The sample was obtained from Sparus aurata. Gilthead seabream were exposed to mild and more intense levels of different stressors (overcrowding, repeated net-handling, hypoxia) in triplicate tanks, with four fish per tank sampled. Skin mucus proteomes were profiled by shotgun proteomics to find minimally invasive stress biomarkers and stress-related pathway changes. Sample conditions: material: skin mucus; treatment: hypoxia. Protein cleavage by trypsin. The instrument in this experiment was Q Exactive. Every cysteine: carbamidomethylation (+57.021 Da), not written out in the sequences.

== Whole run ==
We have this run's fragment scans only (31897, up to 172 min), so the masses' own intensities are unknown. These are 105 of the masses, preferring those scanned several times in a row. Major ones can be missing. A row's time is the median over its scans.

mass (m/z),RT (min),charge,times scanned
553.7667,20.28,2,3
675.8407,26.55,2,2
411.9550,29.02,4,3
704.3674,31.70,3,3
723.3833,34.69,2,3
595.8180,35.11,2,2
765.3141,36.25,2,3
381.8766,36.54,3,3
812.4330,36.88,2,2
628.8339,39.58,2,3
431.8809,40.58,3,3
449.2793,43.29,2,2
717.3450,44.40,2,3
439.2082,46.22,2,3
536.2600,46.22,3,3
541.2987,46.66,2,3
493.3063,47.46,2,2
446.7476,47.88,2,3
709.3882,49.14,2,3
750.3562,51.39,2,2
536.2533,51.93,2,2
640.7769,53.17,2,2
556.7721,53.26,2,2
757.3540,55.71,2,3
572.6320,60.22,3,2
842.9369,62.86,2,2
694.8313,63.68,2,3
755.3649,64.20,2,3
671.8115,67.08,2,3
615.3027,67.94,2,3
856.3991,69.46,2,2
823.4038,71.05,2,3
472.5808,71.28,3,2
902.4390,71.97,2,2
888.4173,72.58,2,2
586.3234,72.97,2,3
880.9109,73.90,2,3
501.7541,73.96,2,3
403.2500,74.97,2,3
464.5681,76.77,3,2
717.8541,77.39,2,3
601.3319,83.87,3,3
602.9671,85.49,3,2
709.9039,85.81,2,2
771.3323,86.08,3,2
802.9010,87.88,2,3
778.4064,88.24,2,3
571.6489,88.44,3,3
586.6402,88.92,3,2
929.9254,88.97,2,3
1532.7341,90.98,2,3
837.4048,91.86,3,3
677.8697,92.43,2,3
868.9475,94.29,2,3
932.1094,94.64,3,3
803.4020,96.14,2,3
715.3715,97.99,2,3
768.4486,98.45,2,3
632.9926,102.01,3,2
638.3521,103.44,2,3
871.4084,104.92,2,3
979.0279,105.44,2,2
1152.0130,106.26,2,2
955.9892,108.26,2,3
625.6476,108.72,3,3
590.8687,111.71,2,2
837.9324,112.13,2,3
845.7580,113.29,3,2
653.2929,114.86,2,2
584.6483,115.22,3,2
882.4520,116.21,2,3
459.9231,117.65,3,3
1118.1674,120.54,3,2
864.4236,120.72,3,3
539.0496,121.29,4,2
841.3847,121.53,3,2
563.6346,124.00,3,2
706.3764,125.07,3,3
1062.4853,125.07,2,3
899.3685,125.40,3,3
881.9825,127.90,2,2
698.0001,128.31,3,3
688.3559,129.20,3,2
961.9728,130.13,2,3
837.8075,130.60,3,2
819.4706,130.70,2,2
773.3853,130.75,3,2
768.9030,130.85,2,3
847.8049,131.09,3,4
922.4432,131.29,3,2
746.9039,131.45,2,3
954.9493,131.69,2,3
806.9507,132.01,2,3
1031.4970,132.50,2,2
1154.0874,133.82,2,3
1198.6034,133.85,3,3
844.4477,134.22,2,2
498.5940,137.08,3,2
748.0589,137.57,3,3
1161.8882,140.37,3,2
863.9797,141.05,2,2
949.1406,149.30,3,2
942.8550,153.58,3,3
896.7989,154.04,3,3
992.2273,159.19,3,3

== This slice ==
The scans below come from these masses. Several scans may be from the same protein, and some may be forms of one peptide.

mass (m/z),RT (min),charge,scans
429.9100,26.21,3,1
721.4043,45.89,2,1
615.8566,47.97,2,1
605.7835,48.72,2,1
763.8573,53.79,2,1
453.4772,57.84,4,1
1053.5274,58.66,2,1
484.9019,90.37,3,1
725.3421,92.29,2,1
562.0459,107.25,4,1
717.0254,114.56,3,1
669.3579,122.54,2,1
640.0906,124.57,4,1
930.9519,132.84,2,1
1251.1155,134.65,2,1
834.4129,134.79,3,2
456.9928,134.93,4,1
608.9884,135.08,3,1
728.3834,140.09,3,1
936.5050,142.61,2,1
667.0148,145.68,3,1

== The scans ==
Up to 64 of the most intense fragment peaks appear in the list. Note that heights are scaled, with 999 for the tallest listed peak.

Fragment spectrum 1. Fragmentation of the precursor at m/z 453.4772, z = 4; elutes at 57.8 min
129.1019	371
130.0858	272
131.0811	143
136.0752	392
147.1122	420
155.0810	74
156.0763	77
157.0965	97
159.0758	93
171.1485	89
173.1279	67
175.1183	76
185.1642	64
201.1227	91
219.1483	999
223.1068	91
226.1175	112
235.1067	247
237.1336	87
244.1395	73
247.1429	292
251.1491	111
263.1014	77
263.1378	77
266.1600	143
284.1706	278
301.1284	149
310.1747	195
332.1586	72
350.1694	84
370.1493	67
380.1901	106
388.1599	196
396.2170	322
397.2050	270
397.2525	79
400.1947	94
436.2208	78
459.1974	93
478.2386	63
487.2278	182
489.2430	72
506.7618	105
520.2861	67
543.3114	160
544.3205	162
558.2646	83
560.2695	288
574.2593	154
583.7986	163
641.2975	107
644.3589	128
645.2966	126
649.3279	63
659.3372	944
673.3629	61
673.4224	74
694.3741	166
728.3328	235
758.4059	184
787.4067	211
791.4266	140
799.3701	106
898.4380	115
Proposed peptides:
1. ASYHVSPGPQNEFLHK (confidence 0.99)
Source protein: Sulfotransferase (LOC115581377, A0A671U8V1)
Identified fragments: 147.1122 is y1 | 136.0752 is imm(Y) | 129.1019 is y1-H2O | 284.1706 is y2 | 130.0858 is y1-NH3 | 787.4067 is y6 | 388.1599 is internal SYH | 487.2278 is internal SYHV | 583.7986 is y10++ | 544.3205 is y4 | 131.0811 is a2 | 266.1600 is y2-H2O | 645.2966 is b6 | 898.4380 is y7-NH3 | 380.1901 is internal PGPQ | 799.3701 is b8 | 506.7618 is y8++ | 400.1947 is internal YHV | 159.0758 is b2 | 459.1974 is b4 | 558.2646 is b5 | 397.2525 is y3 | 263.1378 is y6+++ | 370.1493 is internal SYH-H2O | 673.3629 is y5

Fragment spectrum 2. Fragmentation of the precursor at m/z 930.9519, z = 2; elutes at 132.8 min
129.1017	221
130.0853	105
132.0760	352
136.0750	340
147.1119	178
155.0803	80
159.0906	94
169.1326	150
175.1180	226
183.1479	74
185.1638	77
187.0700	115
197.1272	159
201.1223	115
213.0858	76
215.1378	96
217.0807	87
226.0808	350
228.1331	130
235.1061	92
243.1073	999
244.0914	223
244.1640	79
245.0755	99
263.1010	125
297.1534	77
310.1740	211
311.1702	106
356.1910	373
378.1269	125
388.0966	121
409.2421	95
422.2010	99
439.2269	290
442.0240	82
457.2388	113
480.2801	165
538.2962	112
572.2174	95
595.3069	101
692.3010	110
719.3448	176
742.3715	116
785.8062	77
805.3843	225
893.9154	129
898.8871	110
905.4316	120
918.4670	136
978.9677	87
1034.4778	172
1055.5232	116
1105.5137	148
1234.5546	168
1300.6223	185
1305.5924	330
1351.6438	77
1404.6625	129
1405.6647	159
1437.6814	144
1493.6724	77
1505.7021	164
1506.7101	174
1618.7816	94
Proposed peptides:
1. NQLTVAEAEYFDAVYK (confidence 0.99)
Source protein: Sulfotransferase (LOC115581377, A0A671U8V1)
Identified fragments: 243.1073 is b2 | 356.1910 is b3 | 226.0808 is b2-NH3 | 136.0750 is imm(Y) | 1305.5924 is y11 | 439.2269 is b4-H2O | 129.1017 is y1-H2O | 310.1740 is y2 | 147.1119 is y1 | 1506.7101 is y13 M+1 | 1034.4778 is y8 | 1234.5546 is y10 | 480.2801 is y4 | 1505.7021 is y13 | 197.1272 is internal LT-H2O | 1405.6647 is y12 M+1 | 1105.5137 is y9 | 1404.6625 is y12 | 905.4316 is y7 | 742.3715 is y6 | 187.0700 is internal DA | 201.1223 is internal TV | 457.2388 is b4 | 538.2962 is b5-H2O | 130.0853 is y1-NH3 | 595.3069 is y5 | 215.1378 is internal LT | 409.2421 is y3 | 1618.7816 is y14
Likely also present: FDDEEAQAVYWHSSAHILGEAMER, 3+, precursor 931.09. Ions: 175.1180 is y1 | 263.1010 is b2 | 378.1269 is b3 | 692.3010 is y6 | 805.3843 is y7 | 918.4670 is y8 | 1055.5232 is y9 | 1300.6223 is y12 | 1437.6814 is y13

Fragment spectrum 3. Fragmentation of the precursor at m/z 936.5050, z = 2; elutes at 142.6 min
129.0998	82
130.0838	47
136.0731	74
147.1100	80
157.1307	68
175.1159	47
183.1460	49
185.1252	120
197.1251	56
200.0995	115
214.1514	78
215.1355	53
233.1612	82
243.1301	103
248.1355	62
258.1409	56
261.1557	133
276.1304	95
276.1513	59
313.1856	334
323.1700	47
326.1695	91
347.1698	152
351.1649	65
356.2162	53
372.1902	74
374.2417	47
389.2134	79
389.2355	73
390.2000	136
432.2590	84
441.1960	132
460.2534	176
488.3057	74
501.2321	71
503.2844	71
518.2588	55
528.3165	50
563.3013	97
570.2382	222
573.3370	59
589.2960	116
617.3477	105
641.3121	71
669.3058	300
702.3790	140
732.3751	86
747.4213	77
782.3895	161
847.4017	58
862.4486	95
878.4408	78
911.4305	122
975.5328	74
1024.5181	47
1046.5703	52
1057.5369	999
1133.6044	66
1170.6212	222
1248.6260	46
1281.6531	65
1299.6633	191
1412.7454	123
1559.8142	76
Proposed peptides:
1. IAQFLEIPLDDEVIEK (confidence 0.99)
Source protein: Sulfotransferase (LOC115581377, A0A671U8V1)
Identified fragments: 1057.5369 is y9 | 313.1856 is b3 | 669.3058 is internal PLDDEV | 570.2382 is internal PLDDE | 1170.6212 is y10 | 1299.6633 is y11 | 460.2534 is b4 | 347.1698 is internal AQF | 702.3790 is b6 | 390.2000 is internal FLE | 441.1960 is internal PLDD | 1412.7454 is y12 | 185.1252 is b2 | 617.3477 is y5 | 276.1304 is internal QF | 326.1695 is internal PLD | 732.3751 is y6 | 432.2590 is a4 | 147.1100 is y1 | 389.2134 is internal QFL | 1559.8142 is y13 | 488.3057 is y4 | 372.1902 is internal FLE-H2O | 389.2355 is y3 | 503.2844 is internal FLEI | 157.1307 is a2 | 1281.6531 is y11-H2O | 573.3370 is b5 | 276.1513 is y2 | 847.4017 is y7 | 258.1409 is y2-H2O | 518.2588 is internal QFLE | 356.2162 is internal LEI | 130.0838 is y1-NH3

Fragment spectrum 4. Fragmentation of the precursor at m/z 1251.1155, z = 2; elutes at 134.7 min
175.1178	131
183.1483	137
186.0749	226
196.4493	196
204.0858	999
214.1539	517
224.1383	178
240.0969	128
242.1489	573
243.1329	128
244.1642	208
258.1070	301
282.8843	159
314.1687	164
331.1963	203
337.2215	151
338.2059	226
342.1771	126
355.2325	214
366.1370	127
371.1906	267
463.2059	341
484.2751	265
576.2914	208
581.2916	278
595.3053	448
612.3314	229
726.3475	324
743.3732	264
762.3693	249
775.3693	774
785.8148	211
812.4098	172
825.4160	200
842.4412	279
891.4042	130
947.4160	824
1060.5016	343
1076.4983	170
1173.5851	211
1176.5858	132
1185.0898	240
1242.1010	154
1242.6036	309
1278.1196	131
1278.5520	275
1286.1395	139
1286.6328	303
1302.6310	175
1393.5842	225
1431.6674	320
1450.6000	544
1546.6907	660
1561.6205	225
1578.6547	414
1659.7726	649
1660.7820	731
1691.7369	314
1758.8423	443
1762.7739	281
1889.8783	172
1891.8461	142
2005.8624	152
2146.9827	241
Proposed peptides:
1. QIIEQMVIDEELLGDGHSYSPK (confidence 0.99)
Source protein: Proteasome subunit beta type-4 (N3, A0A024CHG3)
Identified fragments: 947.4160 is y9 | 775.3693 is y7 | 1660.7820 is y15 M+1 | 1546.6907 is y14 | 1659.7726 is y15 | 242.1489 is b2 | 214.1539 is a2 | 595.3053 is b5-NH3 | 1758.8423 is y16 | 1060.5016 is y10 | 726.3475 is b6-NH3 | 1431.6674 is y13 | 1242.6036 is prec-NH3++ | 258.1070 is internal EQ | 842.4412 is b7 | 581.2916 is y5 | 371.1906 is internal IEQ | 484.2751 is b4 | 743.3732 is b6 | 2146.9827 is y19 | 612.3314 is b5 | 338.2059 is b3-NH3 | 355.2325 is b3 | 1173.5851 is y11 | 244.1642 is y2 | 331.1963 is y3 | 825.4160 is b7-NH3 | 224.1383 is b2-H2O | 1302.6310 is y12 | 1889.8783 is y17 | 314.1687 is y3-NH3 | 1242.1010 is prec-H2O++ | 337.2215 is b3-H2O | 240.0969 is internal EQ-H2O | 243.1329 is internal IE
Likely also present: ALEALNEALQGDSDNAEWLCQR, 2+, precursor 1252.08. Ions: 175.1178 is y1 | 463.2059 is y3 | 576.2914 is y4 | 762.3693 is y5 | 812.4098 is b8 | 891.4042 is y6 | 1278.5520 is y10 | 1450.6000 is y12 | 1578.6547 is y13 | 1691.7369 is y14 | 1762.7739 is y15 | 2005.8624 is y17

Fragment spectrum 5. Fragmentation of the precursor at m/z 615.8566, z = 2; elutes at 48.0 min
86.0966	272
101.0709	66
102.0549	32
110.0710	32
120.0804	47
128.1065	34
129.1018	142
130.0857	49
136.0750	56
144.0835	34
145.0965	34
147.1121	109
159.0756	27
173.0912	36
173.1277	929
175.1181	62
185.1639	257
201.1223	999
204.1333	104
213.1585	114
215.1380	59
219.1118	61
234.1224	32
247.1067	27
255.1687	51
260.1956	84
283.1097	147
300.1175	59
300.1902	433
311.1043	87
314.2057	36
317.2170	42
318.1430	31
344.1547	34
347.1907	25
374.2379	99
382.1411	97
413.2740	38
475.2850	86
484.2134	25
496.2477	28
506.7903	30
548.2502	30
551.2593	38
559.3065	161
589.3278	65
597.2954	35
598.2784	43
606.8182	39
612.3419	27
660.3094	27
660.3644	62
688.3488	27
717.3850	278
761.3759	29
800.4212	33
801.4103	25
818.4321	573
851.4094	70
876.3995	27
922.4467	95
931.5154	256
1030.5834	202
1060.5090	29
Proposed peptides:
1. TVVITGANTGIGK (confidence 0.99)
Source protein: Retinol dehydrogenase 12, like (rdh12l, A0A671WKX3)
Identified fragments: 201.1223 is b2 | 173.1277 is a2 | 818.4321 is y9 | 300.1902 is b3 | 717.3850 is y8 | 86.0966 is imm(L/I) | 185.1639 is internal VI-CO | 931.5154 is y10 | 1030.5834 is y11 | 129.1018 is y1-H2O | 213.1585 is internal VI | 147.1121 is y1 | 204.1333 is y2 | 374.2379 is y4 | 475.2850 is y5 | 589.3278 is y6 | 660.3644 is y7 | 215.1380 is internal IT | 130.0857 is y1-NH3 | 317.2170 is y3 | 413.2740 is b4 | 314.2057 is internal VIT | 344.1547 is internal TGAN | 800.4212 is y9-H2O | 506.7903 is y11-H2O++ | 159.0756 is internal TG | 801.4103 is y9-NH3
Likely also present: M[Oxidation]YAYEPSDIK, 2+, precursor 616.78. Ions: 260.1956 is y2 | 311.1043 is b2 | 382.1411 is b3 | 559.3065 is y5 | 688.3488 is y6 | 851.4094 is y7 | 922.4467 is y8

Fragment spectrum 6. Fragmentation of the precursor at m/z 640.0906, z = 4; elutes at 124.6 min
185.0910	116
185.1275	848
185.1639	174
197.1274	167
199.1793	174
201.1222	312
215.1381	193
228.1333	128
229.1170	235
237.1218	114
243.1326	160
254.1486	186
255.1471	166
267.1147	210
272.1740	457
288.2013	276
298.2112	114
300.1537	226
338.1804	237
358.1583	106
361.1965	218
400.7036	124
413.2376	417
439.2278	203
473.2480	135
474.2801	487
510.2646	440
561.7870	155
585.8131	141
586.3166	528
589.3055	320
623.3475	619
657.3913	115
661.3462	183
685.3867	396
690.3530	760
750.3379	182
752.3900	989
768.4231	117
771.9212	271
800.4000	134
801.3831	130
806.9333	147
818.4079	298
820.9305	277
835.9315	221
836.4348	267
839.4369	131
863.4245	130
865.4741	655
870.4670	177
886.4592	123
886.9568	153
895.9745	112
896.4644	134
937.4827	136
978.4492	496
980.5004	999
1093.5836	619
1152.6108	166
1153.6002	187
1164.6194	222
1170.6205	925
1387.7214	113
Proposed peptides:
1. KLEGTGVTTYSLHPGVVQTDLWR (confidence 0.99)
Source protein: Retinol dehydrogenase 12, like (rdh12l, A0A671WKX3)
Identified fragments: 1170.6205 is y10 | 690.3530 is y5 | 586.3166 is b6 | 474.2801 is y3 | 685.3867 is b7 | 589.3055 is y4 | 818.4079 is y6 | 820.9305 is b16++ | 836.4348 is y14++ M+1 | 338.1804 is internal SLH | 300.1537 is internal LEG | 835.9315 is y14++ | 361.1965 is y2 | 1153.6002 is y10-NH3 | 254.1486 is internal PGV | 870.4670 is b17++ | 1152.6108 is y10-H2O | 886.9568 is y15++ M+1 | 585.8131 is y10++ | 800.4000 is y6-H2O | 801.3831 is y6-NH3 | 400.7036 is y6-H2O++ | 886.4592 is y15++ | 768.4231 is b8-H2O | 657.3913 is a7 | 1387.7214 is b13

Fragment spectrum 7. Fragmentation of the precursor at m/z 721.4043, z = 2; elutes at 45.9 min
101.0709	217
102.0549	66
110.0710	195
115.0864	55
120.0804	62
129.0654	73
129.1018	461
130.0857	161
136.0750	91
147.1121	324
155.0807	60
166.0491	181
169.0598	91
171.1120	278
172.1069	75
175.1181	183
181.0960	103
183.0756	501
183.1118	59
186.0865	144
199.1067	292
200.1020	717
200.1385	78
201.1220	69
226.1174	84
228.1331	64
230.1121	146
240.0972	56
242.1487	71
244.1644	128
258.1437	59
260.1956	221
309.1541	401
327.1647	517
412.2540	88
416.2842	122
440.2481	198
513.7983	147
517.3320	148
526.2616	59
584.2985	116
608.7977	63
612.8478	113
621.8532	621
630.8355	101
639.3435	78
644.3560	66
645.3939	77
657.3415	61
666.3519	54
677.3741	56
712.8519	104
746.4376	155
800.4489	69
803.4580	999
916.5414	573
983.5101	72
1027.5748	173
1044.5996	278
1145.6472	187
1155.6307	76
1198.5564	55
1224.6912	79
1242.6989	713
Proposed peptides:
1. AQPTQLGTQTGVIK (confidence 0.99)
Source protein: Mucin-5AC-like (LOC115574765, A0A671YMJ9)
Identified fragments: 803.4580 is y8 | 200.1020 is b2 | 1242.6989 is y12 | 621.8532 is y12++ | 916.5414 is y9 | 327.1647 is internal QPT | 183.0756 is b2-NH3 | 129.1018 is y1-H2O | 309.1541 is internal QPT-H2O | 147.1121 is y1 | 199.1067 is internal PT | 1044.5996 is y10 | 171.1120 is internal LG | 260.1956 is y2 | 101.0709 is imm(Q) | 440.2481 is internal PTQL | 1145.6472 is y11 | 1027.5748 is y10-NH3 | 130.0857 is y1-NH3 | 746.4376 is y7 | 517.3320 is y5 | 513.7983 is y10-H2O++ | 230.1121 is internal TQ | 416.2842 is y4 | 612.8478 is y12-H2O++ | 181.0960 is internal PT-H2O | 226.1174 is internal QP | 1224.6912 is y12-H2O | 639.3435 is b6 | 645.3939 is y6 | 172.1069 is a2 | 242.1487 is internal QL | 526.2616 is b5 | 258.1437 is internal TGV | 677.3741 is y13-NH3++

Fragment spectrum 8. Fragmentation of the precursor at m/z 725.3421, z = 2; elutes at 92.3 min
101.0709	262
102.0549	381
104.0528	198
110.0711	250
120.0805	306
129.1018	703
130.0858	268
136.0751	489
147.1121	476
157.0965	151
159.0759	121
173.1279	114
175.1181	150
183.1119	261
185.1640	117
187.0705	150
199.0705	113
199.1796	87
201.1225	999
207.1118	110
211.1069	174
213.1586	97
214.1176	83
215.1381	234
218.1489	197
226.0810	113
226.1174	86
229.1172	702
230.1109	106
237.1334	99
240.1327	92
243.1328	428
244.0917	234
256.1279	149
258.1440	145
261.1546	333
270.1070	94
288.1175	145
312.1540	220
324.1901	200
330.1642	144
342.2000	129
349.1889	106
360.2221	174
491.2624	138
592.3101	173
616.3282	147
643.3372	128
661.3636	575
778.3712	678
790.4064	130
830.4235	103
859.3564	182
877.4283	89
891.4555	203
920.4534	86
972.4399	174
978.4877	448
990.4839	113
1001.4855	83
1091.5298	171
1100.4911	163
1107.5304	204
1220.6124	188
Proposed peptides:
1. GVTGEEVEEMIEK (confidence 0.90)
Source protein: Syntaxin 11b, tandem duplicate 2 (STX11, A0A671WKR8)
Identified fragments: 129.1018 is a2 | 147.1121 is y1 | 102.0549 is imm(E) | 130.0858 is y1-NH3 | 104.0528 is imm(M) | 157.0965 is b2 | 258.1440 is b3 | 240.1327 is b3-H2O | 877.4283 is y7

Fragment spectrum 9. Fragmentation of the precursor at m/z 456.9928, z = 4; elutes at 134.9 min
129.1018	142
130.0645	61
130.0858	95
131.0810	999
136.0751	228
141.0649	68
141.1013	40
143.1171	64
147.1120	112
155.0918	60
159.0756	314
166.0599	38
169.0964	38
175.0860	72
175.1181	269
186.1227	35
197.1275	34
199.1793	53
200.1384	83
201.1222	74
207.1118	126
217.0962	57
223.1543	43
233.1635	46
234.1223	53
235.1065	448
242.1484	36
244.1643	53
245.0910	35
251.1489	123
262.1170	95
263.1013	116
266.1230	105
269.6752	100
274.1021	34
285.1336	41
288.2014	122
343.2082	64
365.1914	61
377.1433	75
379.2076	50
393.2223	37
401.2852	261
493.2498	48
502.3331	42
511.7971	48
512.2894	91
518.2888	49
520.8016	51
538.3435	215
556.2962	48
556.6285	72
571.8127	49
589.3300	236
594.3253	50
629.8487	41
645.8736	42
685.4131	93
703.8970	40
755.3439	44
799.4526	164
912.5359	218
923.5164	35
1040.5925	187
Proposed peptides:
1. SADFNLHQLNFHLLR (confidence 0.99)
Source protein: Arachidonate 15-lipoxygenase type B (LOC115591227, A0A671X1D3)
Identified fragments: 131.0810 is a2 | 235.1065 is internal DF-CO | 159.0756 is b2 | 175.1181 is y1 | 401.2852 is y3 | 589.3300 is y9++ | 912.5359 is y7 | 538.3435 is y4 | 1040.5925 is y8 | 799.4526 is y6 | 251.1489 is internal LH | 288.2014 is y2 | 263.1013 is internal DF | 266.1230 is internal HQ | 269.6752 is y4++ | 262.1170 is internal FN | 685.4131 is y5 | 512.2894 is y8-NH3++ | 377.1433 is internal DFN | 556.6285 is y13+++ M+1 | 141.0649 is b2-H2O | 343.2082 is y5++ | 365.1914 is internal NLH | 234.1223 is internal FN-CO | 520.8016 is y8++ | 379.2076 is internal LHQ | 556.2962 is y13+++ | 493.2498 is internal NLHQ | 223.1543 is internal LH-CO | 645.8736 is y10++ | 285.1336 is internal FH | 393.2223 is y9+++ | 242.1484 is internal QL | 274.1021 is b3

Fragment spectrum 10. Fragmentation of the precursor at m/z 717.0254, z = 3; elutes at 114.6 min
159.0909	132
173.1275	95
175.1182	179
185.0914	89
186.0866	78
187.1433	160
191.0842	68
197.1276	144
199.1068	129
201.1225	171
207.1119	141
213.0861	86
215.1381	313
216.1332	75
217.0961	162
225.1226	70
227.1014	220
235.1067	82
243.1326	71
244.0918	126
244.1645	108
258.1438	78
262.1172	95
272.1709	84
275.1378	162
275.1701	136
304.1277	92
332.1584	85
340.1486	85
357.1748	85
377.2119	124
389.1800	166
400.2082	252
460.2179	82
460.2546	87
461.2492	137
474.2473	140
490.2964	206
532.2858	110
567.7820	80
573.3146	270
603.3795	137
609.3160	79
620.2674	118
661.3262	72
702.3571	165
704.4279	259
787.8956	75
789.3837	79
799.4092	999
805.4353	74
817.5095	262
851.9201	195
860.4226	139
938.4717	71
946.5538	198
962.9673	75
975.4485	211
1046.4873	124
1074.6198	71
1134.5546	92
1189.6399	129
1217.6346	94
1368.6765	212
Proposed peptides:
1. FSSPFSKPEETLPEVAMPR (confidence 0.90)
Source protein: Mucin-5AC-like (LOC115574765, A0A671YMJ9)
Identified fragments: 799.4092 is y7 | 573.3146 is y5 | 400.2082 is y7++ | 1368.6765 is y12 | 175.1182 is y1 | 702.3571 is y6 | 217.0961 is b2-H2O | 207.1119 is a2 | 474.2473 is y4 | 860.4226 is b8-H2O | 304.1277 is b3-H2O | 460.2546 is internal PFSK | 332.1584 is internal SPF | 272.1709 is y2 | 235.1067 is b2
Likely also present: ELDQELTILTTR, 2+, precursor 716.39. Ions: 243.1326 is b2 | 377.2119 is y3 | 490.2964 is y4 | 603.3795 is y5 | 704.4279 is y6 | 817.5095 is y7 | 946.5538 is y8 | 1189.6399 is y10

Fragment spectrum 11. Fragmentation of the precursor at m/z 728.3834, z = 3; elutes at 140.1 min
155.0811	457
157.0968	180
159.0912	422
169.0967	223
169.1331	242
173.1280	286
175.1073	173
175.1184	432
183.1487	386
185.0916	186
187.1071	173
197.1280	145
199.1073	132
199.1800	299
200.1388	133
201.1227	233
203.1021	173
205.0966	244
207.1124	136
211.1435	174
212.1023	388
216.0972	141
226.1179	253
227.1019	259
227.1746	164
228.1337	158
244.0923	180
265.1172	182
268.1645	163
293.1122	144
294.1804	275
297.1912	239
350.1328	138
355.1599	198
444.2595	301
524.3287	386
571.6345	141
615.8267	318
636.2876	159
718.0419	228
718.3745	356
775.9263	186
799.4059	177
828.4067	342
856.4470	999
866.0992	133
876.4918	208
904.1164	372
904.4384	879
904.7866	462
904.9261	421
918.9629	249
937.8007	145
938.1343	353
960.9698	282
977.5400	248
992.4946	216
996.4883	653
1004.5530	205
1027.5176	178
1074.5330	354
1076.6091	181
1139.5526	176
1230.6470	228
Proposed peptides:
1. FGGPLPQSWHVNQLSLQFK (confidence 0.90)
Source protein: N-acetyl-alpha-glucosaminidase (NAGLU, A0A671V3V6)
Identified fragments: 856.4470 is y14++ | 159.0912 is imm(W) | 294.1804 is y2 | 977.5400 is y8 | 205.0966 is b2 | 1076.6091 is y9 | 799.4059 is y13-NH3++ | 268.1645 is y4++

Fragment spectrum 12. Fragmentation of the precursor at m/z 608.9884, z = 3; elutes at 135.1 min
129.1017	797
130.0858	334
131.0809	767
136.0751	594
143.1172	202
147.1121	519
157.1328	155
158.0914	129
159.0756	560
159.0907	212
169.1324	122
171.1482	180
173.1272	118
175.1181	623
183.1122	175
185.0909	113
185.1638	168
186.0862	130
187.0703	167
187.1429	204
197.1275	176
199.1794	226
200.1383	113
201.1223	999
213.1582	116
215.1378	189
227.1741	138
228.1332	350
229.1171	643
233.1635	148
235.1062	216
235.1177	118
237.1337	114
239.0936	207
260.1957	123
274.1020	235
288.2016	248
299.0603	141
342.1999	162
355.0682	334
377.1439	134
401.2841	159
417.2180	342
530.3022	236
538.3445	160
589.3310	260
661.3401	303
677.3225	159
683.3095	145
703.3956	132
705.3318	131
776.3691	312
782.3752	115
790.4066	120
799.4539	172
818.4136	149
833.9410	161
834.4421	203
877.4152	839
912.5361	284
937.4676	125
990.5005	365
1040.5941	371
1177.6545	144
The same neutral mass as scan 9, in a different charge state and at about the same time. The peaks in common include scan 9's y1, y2, y3, y4, y6, y7, y8 and y9++.
Proposed peptides:
1. SADFNLHQLNFHLLR (confidence 0.99)
Source protein: Arachidonate 15-lipoxygenase type B (LOC115591227, A0A671X1D3)
Identified fragments: 131.0809 is a2 | 175.1181 is y1 | 159.0756 is b2 | 1040.5941 is y8 | 912.5361 is y7 | 589.3310 is y9++ | 288.2016 is y2 | 274.1020 is b3 | 834.4421 is y13++ M+1 | 799.4539 is y6 | 833.9410 is y13++ | 538.3445 is y4 | 401.2841 is y3 | 1177.6545 is y9 | 377.1439 is internal DFN | 158.0914 is y1-NH3

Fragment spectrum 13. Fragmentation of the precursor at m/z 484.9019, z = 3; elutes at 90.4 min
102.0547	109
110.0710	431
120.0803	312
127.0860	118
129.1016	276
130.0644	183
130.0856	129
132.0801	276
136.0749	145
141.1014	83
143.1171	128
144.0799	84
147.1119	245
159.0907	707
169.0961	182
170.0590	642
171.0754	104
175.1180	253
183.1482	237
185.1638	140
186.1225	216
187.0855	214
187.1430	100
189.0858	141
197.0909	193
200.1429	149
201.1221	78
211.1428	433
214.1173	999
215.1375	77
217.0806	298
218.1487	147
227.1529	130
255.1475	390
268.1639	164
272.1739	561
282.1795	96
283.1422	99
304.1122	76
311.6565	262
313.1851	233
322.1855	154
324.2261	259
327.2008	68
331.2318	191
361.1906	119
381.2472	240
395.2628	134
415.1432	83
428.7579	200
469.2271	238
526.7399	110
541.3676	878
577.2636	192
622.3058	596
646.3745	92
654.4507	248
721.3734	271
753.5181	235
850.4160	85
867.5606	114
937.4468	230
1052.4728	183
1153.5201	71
Proposed peptides:
1. WITDSEVHYFR (confidence 0.99)
Source protein: Arachidonate 15-lipoxygenase type B (LOC115591227, A0A671X1D3)
Identified fragments: 159.0907 is imm(W) | 622.3058 is y4 | 272.1739 is a2 | 110.0710 is imm(H) | 120.0803 is imm(F) | 721.3734 is y5 | 311.6565 is y4++ | 175.1180 is y1 | 469.2271 is y7++ | 937.4468 is y7 | 577.2636 is y9++ | 1052.4728 is y8 | 322.1855 is y2 | 136.0749 is imm(Y) | 361.1906 is y5++ | 526.7399 is y8++ | 102.0547 is imm(E) | 850.4160 is y6 | 304.1122 is internal TDS | 1153.5201 is y9

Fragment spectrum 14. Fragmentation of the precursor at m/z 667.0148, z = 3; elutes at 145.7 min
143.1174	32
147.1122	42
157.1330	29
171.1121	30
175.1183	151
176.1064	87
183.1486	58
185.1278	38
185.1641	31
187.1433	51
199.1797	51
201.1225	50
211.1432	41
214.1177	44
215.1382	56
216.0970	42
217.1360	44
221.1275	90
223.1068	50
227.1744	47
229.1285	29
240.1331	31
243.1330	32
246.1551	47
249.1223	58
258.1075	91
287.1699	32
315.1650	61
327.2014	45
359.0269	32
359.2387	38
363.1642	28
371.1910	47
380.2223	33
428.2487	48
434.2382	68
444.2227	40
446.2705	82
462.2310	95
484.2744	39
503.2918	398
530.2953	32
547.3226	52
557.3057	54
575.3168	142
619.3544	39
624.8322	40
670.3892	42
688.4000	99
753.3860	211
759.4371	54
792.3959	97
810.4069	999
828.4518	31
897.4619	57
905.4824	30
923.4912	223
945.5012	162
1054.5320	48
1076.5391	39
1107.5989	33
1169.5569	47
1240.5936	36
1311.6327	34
Proposed peptides:
1. FTGGVIIAADMLGSYGSLAR (confidence 0.99)
Source protein: Proteasome subunit beta type-4 (N3, A0A024CHG3)
Identified fragments: 810.4069 is y8 | 503.2918 is y5 | 923.4912 is y9 | 753.3860 is y7 | 945.5012 is b10 | 175.1183 is y1 | 575.3168 is b6 | 688.4000 is b7 | 792.3959 is y8-H2O | 462.2310 is b5 | 258.1075 is internal AAD | 221.1275 is a2 | 446.2705 is y4 | 434.2382 is a5 | 315.1650 is internal TGGV | 249.1223 is b2 | 557.3057 is b6-H2O | 759.4371 is b8 | 547.3226 is a6 | 199.1797 is internal II-CO | 201.1225 is internal SL | 1054.5320 is y10 | 371.1910 is internal IAAD | 227.1744 is internal II | 1169.5569 is y11 | 246.1551 is y2 | 327.2014 is internal GGVI | 214.1177 is internal GGV | 670.3892 is b7-H2O | 216.0970 is internal TGG | 444.2227 is b5-H2O | 1076.5391 is b11 | 185.1278 is internal IA | 359.2387 is y3 | 1240.5936 is y12 | 1311.6327 is y13 | 143.1174 is internal LG-CO | 905.4824 is y9-H2O | 171.1121 is internal LG | 229.1285 is y2-NH3 | 157.1330 is internal IA-CO | 363.1642 is b4

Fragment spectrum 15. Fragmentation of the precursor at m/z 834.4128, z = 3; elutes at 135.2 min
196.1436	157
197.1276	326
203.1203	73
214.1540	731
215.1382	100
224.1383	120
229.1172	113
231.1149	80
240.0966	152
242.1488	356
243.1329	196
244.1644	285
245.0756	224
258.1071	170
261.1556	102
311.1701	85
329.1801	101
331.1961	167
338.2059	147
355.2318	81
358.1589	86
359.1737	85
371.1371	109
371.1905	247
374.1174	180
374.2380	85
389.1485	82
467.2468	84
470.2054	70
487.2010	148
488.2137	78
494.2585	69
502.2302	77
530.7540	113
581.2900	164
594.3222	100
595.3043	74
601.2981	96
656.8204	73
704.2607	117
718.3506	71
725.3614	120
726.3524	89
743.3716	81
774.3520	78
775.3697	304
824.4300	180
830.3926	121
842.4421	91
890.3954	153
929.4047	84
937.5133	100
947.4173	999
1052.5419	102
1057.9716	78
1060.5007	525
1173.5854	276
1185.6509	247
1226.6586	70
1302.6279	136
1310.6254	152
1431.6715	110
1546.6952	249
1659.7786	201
The same neutral mass as scan 4, in a different charge state. The peaks in common include scan 4's y7, y9, y10, y11, y12, y13, y14 and y15.
Proposed peptides:
1. QIIEQMVIDEELLGDGHSYSPK (confidence 0.99)
Source protein: Proteasome subunit beta type-4 (N3, A0A024CHG3)
Identified fragments: 947.4173 is y9 | 214.1540 is a2 | 1060.5007 is y10 | 242.1488 is b2 | 775.3697 is y7 | 244.1644 is y2 | 1173.5854 is y11 | 1546.6952 is y14 | 371.1905 is internal IEQ | 245.0756 is internal DE | 1659.7786 is y15 | 243.1329 is internal IE | 824.4300 is b7-H2O | 374.1174 is internal DEE | 258.1071 is internal EQ | 331.1961 is y3 | 581.2900 is y5 | 890.3954 is y8 | 240.0966 is internal EQ-H2O | 1310.6254 is b11-H2O | 487.2010 is internal IDEE | 338.2059 is b3-NH3 | 1302.6279 is y12 | 830.3926 is y15++ | 725.3614 is b6-H2O | 224.1383 is b2-H2O | 229.1172 is internal ID | 530.7540 is y10++ | 1431.6715 is y13 | 371.1371 is internal EQM-H2O | 1052.5419 is b9-H2O | 594.3222 is b5-H2O | 937.5133 is b8-H2O | 215.1382 is internal IE-CO | 842.4421 is b7 | 726.3524 is b6-NH3 | 358.1589 is internal IDE | 359.1737 is internal QMV | 467.2468 is b4-NH3 | 929.4047 is y9-H2O | 389.1485 is internal EQM | 355.2318 is b3 | 743.3716 is b6 | 231.1149 is internal MV | 488.2137 is internal EQMV | 502.2302 is internal IEQM | 595.3043 is b5-NH3 | 203.1203 is internal MV-CO | 718.3506 is y6 | 494.2585 is y4

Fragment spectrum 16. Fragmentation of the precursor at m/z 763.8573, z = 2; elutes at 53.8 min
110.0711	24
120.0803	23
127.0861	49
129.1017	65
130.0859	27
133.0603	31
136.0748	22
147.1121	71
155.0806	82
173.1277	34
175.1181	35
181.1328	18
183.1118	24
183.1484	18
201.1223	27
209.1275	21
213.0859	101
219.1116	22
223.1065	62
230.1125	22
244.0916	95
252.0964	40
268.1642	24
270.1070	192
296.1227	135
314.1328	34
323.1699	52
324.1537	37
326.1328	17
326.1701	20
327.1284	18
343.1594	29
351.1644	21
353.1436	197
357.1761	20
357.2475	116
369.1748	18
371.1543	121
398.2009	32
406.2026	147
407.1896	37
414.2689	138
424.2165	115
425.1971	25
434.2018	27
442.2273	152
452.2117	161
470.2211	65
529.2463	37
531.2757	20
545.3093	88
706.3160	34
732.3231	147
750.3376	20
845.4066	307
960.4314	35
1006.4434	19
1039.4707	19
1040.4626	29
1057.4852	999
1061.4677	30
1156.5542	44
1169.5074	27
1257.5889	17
Proposed peptides:
1. GPDTVPDLPNDSGSR (confidence 0.99)
Source protein: Mucin-5AC-like (LOC115574765, A0A671YMJ9)
Identified fragments: 1057.4852 is y10 | 845.4066 is y8 | 353.1436 is b4-H2O | 270.1070 is b3 | 452.2117 is b5-H2O | 442.2273 is a5 | 406.2026 is y4 | 732.3231 is y7 | 296.1227 is internal PDT-H2O | 371.1543 is b4 | 213.0859 is internal PD | 155.0806 is b2 | 470.2211 is b5 | 127.0861 is a2 | 1156.5542 is y11 | 252.0964 is b3-H2O | 529.2463 is y10++ | 960.4314 is y9 | 175.1181 is y1 | 173.1277 is internal TV-CO | 314.1328 is internal PDT | 1040.4626 is y10-NH3 | 343.1594 is a4 | 201.1223 is internal TV | 183.1118 is internal TV-H2O | 326.1701 is internal PDL | 1039.4707 is y10-H2O | 327.1284 is internal PND | 1257.5889 is y12

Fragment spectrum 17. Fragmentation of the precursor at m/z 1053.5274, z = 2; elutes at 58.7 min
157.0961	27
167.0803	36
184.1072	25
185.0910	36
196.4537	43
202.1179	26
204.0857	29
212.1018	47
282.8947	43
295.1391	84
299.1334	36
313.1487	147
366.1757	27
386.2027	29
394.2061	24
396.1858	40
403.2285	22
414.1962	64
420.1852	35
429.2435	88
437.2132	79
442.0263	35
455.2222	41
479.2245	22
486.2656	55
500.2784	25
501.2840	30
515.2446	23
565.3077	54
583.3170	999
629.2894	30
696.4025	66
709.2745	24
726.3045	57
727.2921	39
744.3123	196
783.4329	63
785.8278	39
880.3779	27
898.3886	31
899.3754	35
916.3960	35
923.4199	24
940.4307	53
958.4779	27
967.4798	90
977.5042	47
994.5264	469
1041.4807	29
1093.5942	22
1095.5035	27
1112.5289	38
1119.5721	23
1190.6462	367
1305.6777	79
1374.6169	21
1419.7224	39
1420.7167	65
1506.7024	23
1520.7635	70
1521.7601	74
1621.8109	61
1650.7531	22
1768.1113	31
Proposed peptides:
1. ATPSQTTNDPVPNSLPGPNAK (confidence 0.99)
Source protein: Mucin-5AC-like (LOC115574765, A0A671YMJ9)
Identified fragments: 583.3170 is y6 | 994.5264 is y10 | 1190.6462 is y12 | 313.1487 is internal PSQ | 967.4798 is y19++ | 429.2435 is y4 | 295.1391 is internal PSQ-H2O | 437.2132 is internal PGPNA | 1305.6777 is y13 | 1521.7601 is y15 M+1 | 1520.7635 is y15 | 696.4025 is y7 | 1420.7167 is y14 M+1 | 414.1962 is internal TPSQ | 783.4329 is y8 | 1621.8109 is y16 | 486.2656 is y5 | 212.1018 is internal PN | 977.5042 is y10-NH3 | 1419.7224 is y14 | 299.1334 is internal PNS | 185.0910 is internal PS | 167.0803 is internal PS-H2O | 916.3960 is b9 | 899.3754 is b9-NH3 | 898.3886 is b9-H2O | 629.2894 is internal PSQTTN | 366.1757 is internal PGPN | 157.0961 is internal PS-CO | 958.4779 is y19-H2O++ | 184.1072 is internal PN-CO | 1506.7024 is b15-NH3 | 515.2446 is internal PSQTT | 1093.5942 is y11

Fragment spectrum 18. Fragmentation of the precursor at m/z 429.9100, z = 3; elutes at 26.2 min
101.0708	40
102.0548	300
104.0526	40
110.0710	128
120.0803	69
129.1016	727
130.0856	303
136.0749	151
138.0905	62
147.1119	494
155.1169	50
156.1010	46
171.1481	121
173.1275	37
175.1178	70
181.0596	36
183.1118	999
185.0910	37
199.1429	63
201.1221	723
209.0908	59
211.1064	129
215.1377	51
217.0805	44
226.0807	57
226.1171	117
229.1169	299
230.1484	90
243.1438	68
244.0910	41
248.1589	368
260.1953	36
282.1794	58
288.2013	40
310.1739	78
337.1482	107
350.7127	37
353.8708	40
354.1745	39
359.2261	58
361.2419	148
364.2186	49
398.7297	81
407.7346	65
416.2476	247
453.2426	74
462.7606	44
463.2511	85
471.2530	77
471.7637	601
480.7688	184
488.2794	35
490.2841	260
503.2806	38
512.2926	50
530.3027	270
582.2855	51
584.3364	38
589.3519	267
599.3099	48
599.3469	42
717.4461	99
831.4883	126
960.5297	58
Proposed peptides:
1. EVVENKVEITK (confidence 0.99)
Source protein: Proteasome subunit beta type-4 (N3, A0A024CHG3)
Identified fragments: 129.1016 is y1-H2O | 201.1221 is a2 | 471.7637 is y8-H2O++ | 147.1119 is y1 | 248.1589 is y2 | 130.0856 is y1-NH3 | 102.0548 is a1 | 229.1169 is b2 | 530.3027 is y9++ | 589.3519 is y5 | 490.2841 is y4 | 416.2476 is y7++ | 480.7688 is y8++ | 361.2419 is y3 | 211.1064 is b2-H2O | 831.4883 is y7 | 171.1481 is internal VV-CO | 717.4461 is y6 | 230.1484 is y2-H2O | 310.1739 is b3-H2O | 471.2530 is internal VENK | 243.1438 is internal NK | 407.7346 is y7-NH3++ | 199.1429 is internal VV | 960.5297 is y8 | 359.2261 is y6++ | 226.0807 is internal EN-H2O | 215.1377 is internal IT | 244.0910 is internal EN | 353.8708 is y9+++ | 350.7127 is y6-NH3++

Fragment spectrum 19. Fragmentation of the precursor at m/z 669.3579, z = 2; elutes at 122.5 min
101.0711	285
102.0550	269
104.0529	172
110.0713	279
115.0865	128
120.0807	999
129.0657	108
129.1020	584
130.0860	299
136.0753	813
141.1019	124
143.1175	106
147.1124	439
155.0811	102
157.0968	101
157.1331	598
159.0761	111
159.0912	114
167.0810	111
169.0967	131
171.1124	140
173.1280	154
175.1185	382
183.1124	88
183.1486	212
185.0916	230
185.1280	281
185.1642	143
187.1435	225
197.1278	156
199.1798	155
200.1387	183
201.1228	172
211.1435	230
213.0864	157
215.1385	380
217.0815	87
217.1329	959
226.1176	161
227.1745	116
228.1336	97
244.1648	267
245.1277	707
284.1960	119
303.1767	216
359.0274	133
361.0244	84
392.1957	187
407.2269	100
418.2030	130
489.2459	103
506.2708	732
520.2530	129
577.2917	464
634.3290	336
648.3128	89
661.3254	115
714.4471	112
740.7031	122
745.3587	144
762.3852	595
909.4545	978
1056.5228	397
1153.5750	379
Proposed peptides:
1. ALPFFQQPSFR (confidence 0.90)
Source protein: ERO1-like protein alpha (ERO1A, A0A671VV98)
Identified fragments: 120.0807 is imm(F) | 909.4545 is y7 | 506.2708 is y4 | 157.1331 is a2 | 762.3852 is y6 | 577.2917 is y9++ | 1056.5228 is y8 | 175.1185 is y1 | 1153.5750 is y9 | 634.3290 is y5 | 101.0711 is imm(Q) | 185.1280 is b2 | 392.1957 is y3-NH3 | 745.3587 is y6-NH3 | 520.2530 is y8-NH3++ | 489.2459 is y4-NH3 | 648.3128 is internal PFFQQ

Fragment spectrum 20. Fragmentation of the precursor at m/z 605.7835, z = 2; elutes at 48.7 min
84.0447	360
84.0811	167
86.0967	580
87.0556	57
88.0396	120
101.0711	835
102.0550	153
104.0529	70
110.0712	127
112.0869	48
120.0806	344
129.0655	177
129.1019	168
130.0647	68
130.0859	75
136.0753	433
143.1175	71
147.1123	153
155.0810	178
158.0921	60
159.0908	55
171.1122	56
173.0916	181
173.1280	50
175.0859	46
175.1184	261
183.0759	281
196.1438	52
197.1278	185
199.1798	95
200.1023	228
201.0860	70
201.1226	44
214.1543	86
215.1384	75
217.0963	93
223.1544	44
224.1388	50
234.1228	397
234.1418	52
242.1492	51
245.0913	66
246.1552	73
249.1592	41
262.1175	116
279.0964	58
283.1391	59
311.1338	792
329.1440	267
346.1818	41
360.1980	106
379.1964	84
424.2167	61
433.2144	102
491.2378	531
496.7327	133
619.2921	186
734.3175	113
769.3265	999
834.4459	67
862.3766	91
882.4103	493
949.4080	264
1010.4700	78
Proposed peptides:
1. EAQLYDMNAR (confidence 0.90)
Source protein: N-acetyl-alpha-glucosaminidase (NAGLU, A0A671V3V6)
Identified fragments: 769.3265 is y6 | 101.0711 is imm(Q) | 311.1338 is b3-H2O | 86.0967 is imm(L/I) | 491.2378 is y4 | 882.4103 is y7 | 136.0753 is imm(Y) | 84.0447 is imm(E-H2O) | 183.0759 is b2-H2O | 329.1440 is b3 | 175.1184 is y1 | 200.1023 is internal AQ | 173.0916 is a2 | 102.0550 is a1 | 496.7327 is y8-H2O++ | 88.0396 is imm(D) | 360.1980 is y3 | 214.1543 is internal QL-CO | 1010.4700 is y8 | 246.1552 is y2 | 104.0529 is imm(M) | 201.0860 is b2 | 424.2167 is b4-H2O | 158.0921 is y1-NH3 | 279.0964 is internal YD | 87.0556 is imm(N) | 242.1492 is internal QL | 112.0869 is imm(R-NH3)

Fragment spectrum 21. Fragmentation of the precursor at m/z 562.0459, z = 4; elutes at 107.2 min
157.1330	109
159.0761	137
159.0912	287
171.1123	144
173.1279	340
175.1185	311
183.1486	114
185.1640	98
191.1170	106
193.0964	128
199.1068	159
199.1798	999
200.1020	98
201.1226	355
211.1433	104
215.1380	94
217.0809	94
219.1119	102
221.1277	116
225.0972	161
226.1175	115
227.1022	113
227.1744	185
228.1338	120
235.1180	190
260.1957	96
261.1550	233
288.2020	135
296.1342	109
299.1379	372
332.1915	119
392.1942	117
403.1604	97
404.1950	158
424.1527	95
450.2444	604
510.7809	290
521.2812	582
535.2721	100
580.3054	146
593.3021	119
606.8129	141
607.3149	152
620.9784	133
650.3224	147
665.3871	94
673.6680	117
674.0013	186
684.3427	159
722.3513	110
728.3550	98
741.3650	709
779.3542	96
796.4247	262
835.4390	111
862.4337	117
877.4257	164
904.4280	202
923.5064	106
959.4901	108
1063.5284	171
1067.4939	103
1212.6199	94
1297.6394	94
Proposed peptides:
1. LIASHAQNLPHSVFHNFANK (confidence 0.99)
Source protein: Farnesyl pyrophosphate synthase (FDPS, A0A671WL43)
Identified fragments: 199.1798 is a2 | 261.1550 is y2 | 674.0013 is y18+++ M+1 | 227.1744 is b2 | 1063.5284 is y9 | 877.4257 is y7 | 620.9784 is y16+++ | 593.3021 is y5 | 332.1915 is y3 | 673.6680 is y18+++ | 862.4337 is y15++ | 835.4390 is b8 | 296.1342 is internal ASH | 1297.6394 is y11
Likely also present: ASSIEQYYGYAGAFR, 3+, precursor 561.60. Ions: 159.0761 is b2 | 175.1185 is y1 | 450.2444 is y4 | 521.2812 is y5 | 684.3427 is y6 | 741.3650 is y7 | 779.3542 is b7 | 904.4280 is y8 | 1067.4939 is y9

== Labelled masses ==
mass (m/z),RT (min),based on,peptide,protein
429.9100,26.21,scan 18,EVVENKVEITK,Proteasome subunit beta type-4 (A0A024CHG3)
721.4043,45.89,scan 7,AQPTQLGTQTGVIK,Mucin-5AC-like (A0A671YMJ9)
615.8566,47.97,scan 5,TVVITGANTGIGK,rdh12l
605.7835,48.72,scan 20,EAQLYDMNAR,NAGLU
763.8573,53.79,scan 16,GPDTVPDLPNDSGSR,Mucin-5AC-like (A0A671YMJ9)
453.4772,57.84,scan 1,ASYHVSPGPQNEFLHK,Sulfotransferase (A0A671U8V1)
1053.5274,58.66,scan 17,ATPSQTTNDPVPNSLPGPNAK,Mucin-5AC-like (A0A671YMJ9)
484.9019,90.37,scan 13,WITDSEVHYFR,Arachidonate 15-lipoxygenase type B (A0A671X1D3)
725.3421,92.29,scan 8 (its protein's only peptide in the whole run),GVTGEEVEEMIEK,STX11 (rests on one peptide)
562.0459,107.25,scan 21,LIASHAQNLPHSVFHNFANK,FDPS
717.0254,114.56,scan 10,FSSPFSKPEETLPEVAMPR,Mucin-5AC-like (A0A671YMJ9)
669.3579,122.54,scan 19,ALPFFQQPSFR,ERO1A
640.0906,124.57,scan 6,KLEGTGVTTYSLHPGVVQTDLWR,rdh12l
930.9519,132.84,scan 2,NQLTVAEAEYFDAVYK,Sulfotransferase (A0A671U8V1)
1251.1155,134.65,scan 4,QIIEQMVIDEELLGDGHSYSPK,Proteasome subunit beta type-4 (A0A024CHG3)
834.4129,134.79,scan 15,QIIEQMVIDEELLGDGHSYSPK,Proteasome subunit beta type-4 (A0A024CHG3)
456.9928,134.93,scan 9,SADFNLHQLNFHLLR,Arachidonate 15-lipoxygenase type B (A0A671X1D3)
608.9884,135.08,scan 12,SADFNLHQLNFHLLR,Arachidonate 15-lipoxygenase type B (A0A671X1D3)
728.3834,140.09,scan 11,FGGPLPQSWHVNQLSLQFK,NAGLU
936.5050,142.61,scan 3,IAQFLEIPLDDEVIEK,Sulfotransferase (A0A671U8V1)
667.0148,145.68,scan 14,FTGGVIIAADMLGSYGSLAR,Proteasome subunit beta type-4 (A0A024CHG3)

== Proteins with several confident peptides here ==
- Scans 1, 2 and 3: 3 peptides of Sulfotransferase (LOC115581377, A0A671U8V1). These scans cover residues 132-147, 193-208 and 251-266 of its 279 residues.
- Scans 4, 14, 15 and 18: 3 peptides of Proteasome subunit beta type-4 (N3, A0A024CHG3). These scans cover residues 53-72, 102-123 and 189-199 of its 252 residues.
- Scans 5 and 6: 2 peptides of Retinol dehydrogenase 12, like (rdh12l, A0A671WKX3). These scans cover residues 22-34 and 197-219 of its 297 residues.
- Scans 7, 10, 16 and 17: 4 peptides of Mucin-5AC-like (LOC115574765, A0A671YMJ9). These scans cover residues 439-457, 478-491, 556-576 and 747-761 of its 1507 residues.
- Scans 9, 12 and 13: 2 peptides of Arachidonate 15-lipoxygenase type B (LOC115591227, A0A671X1D3). These scans cover residues 97-107 and 347-361 of its 661 residues.
- Scans 11 and 20: 2 peptides of N-acetyl-alpha-glucosaminidase (NAGLU, A0A671V3V6). These scans cover residues 112-130 and 528-537 of its 636 residues.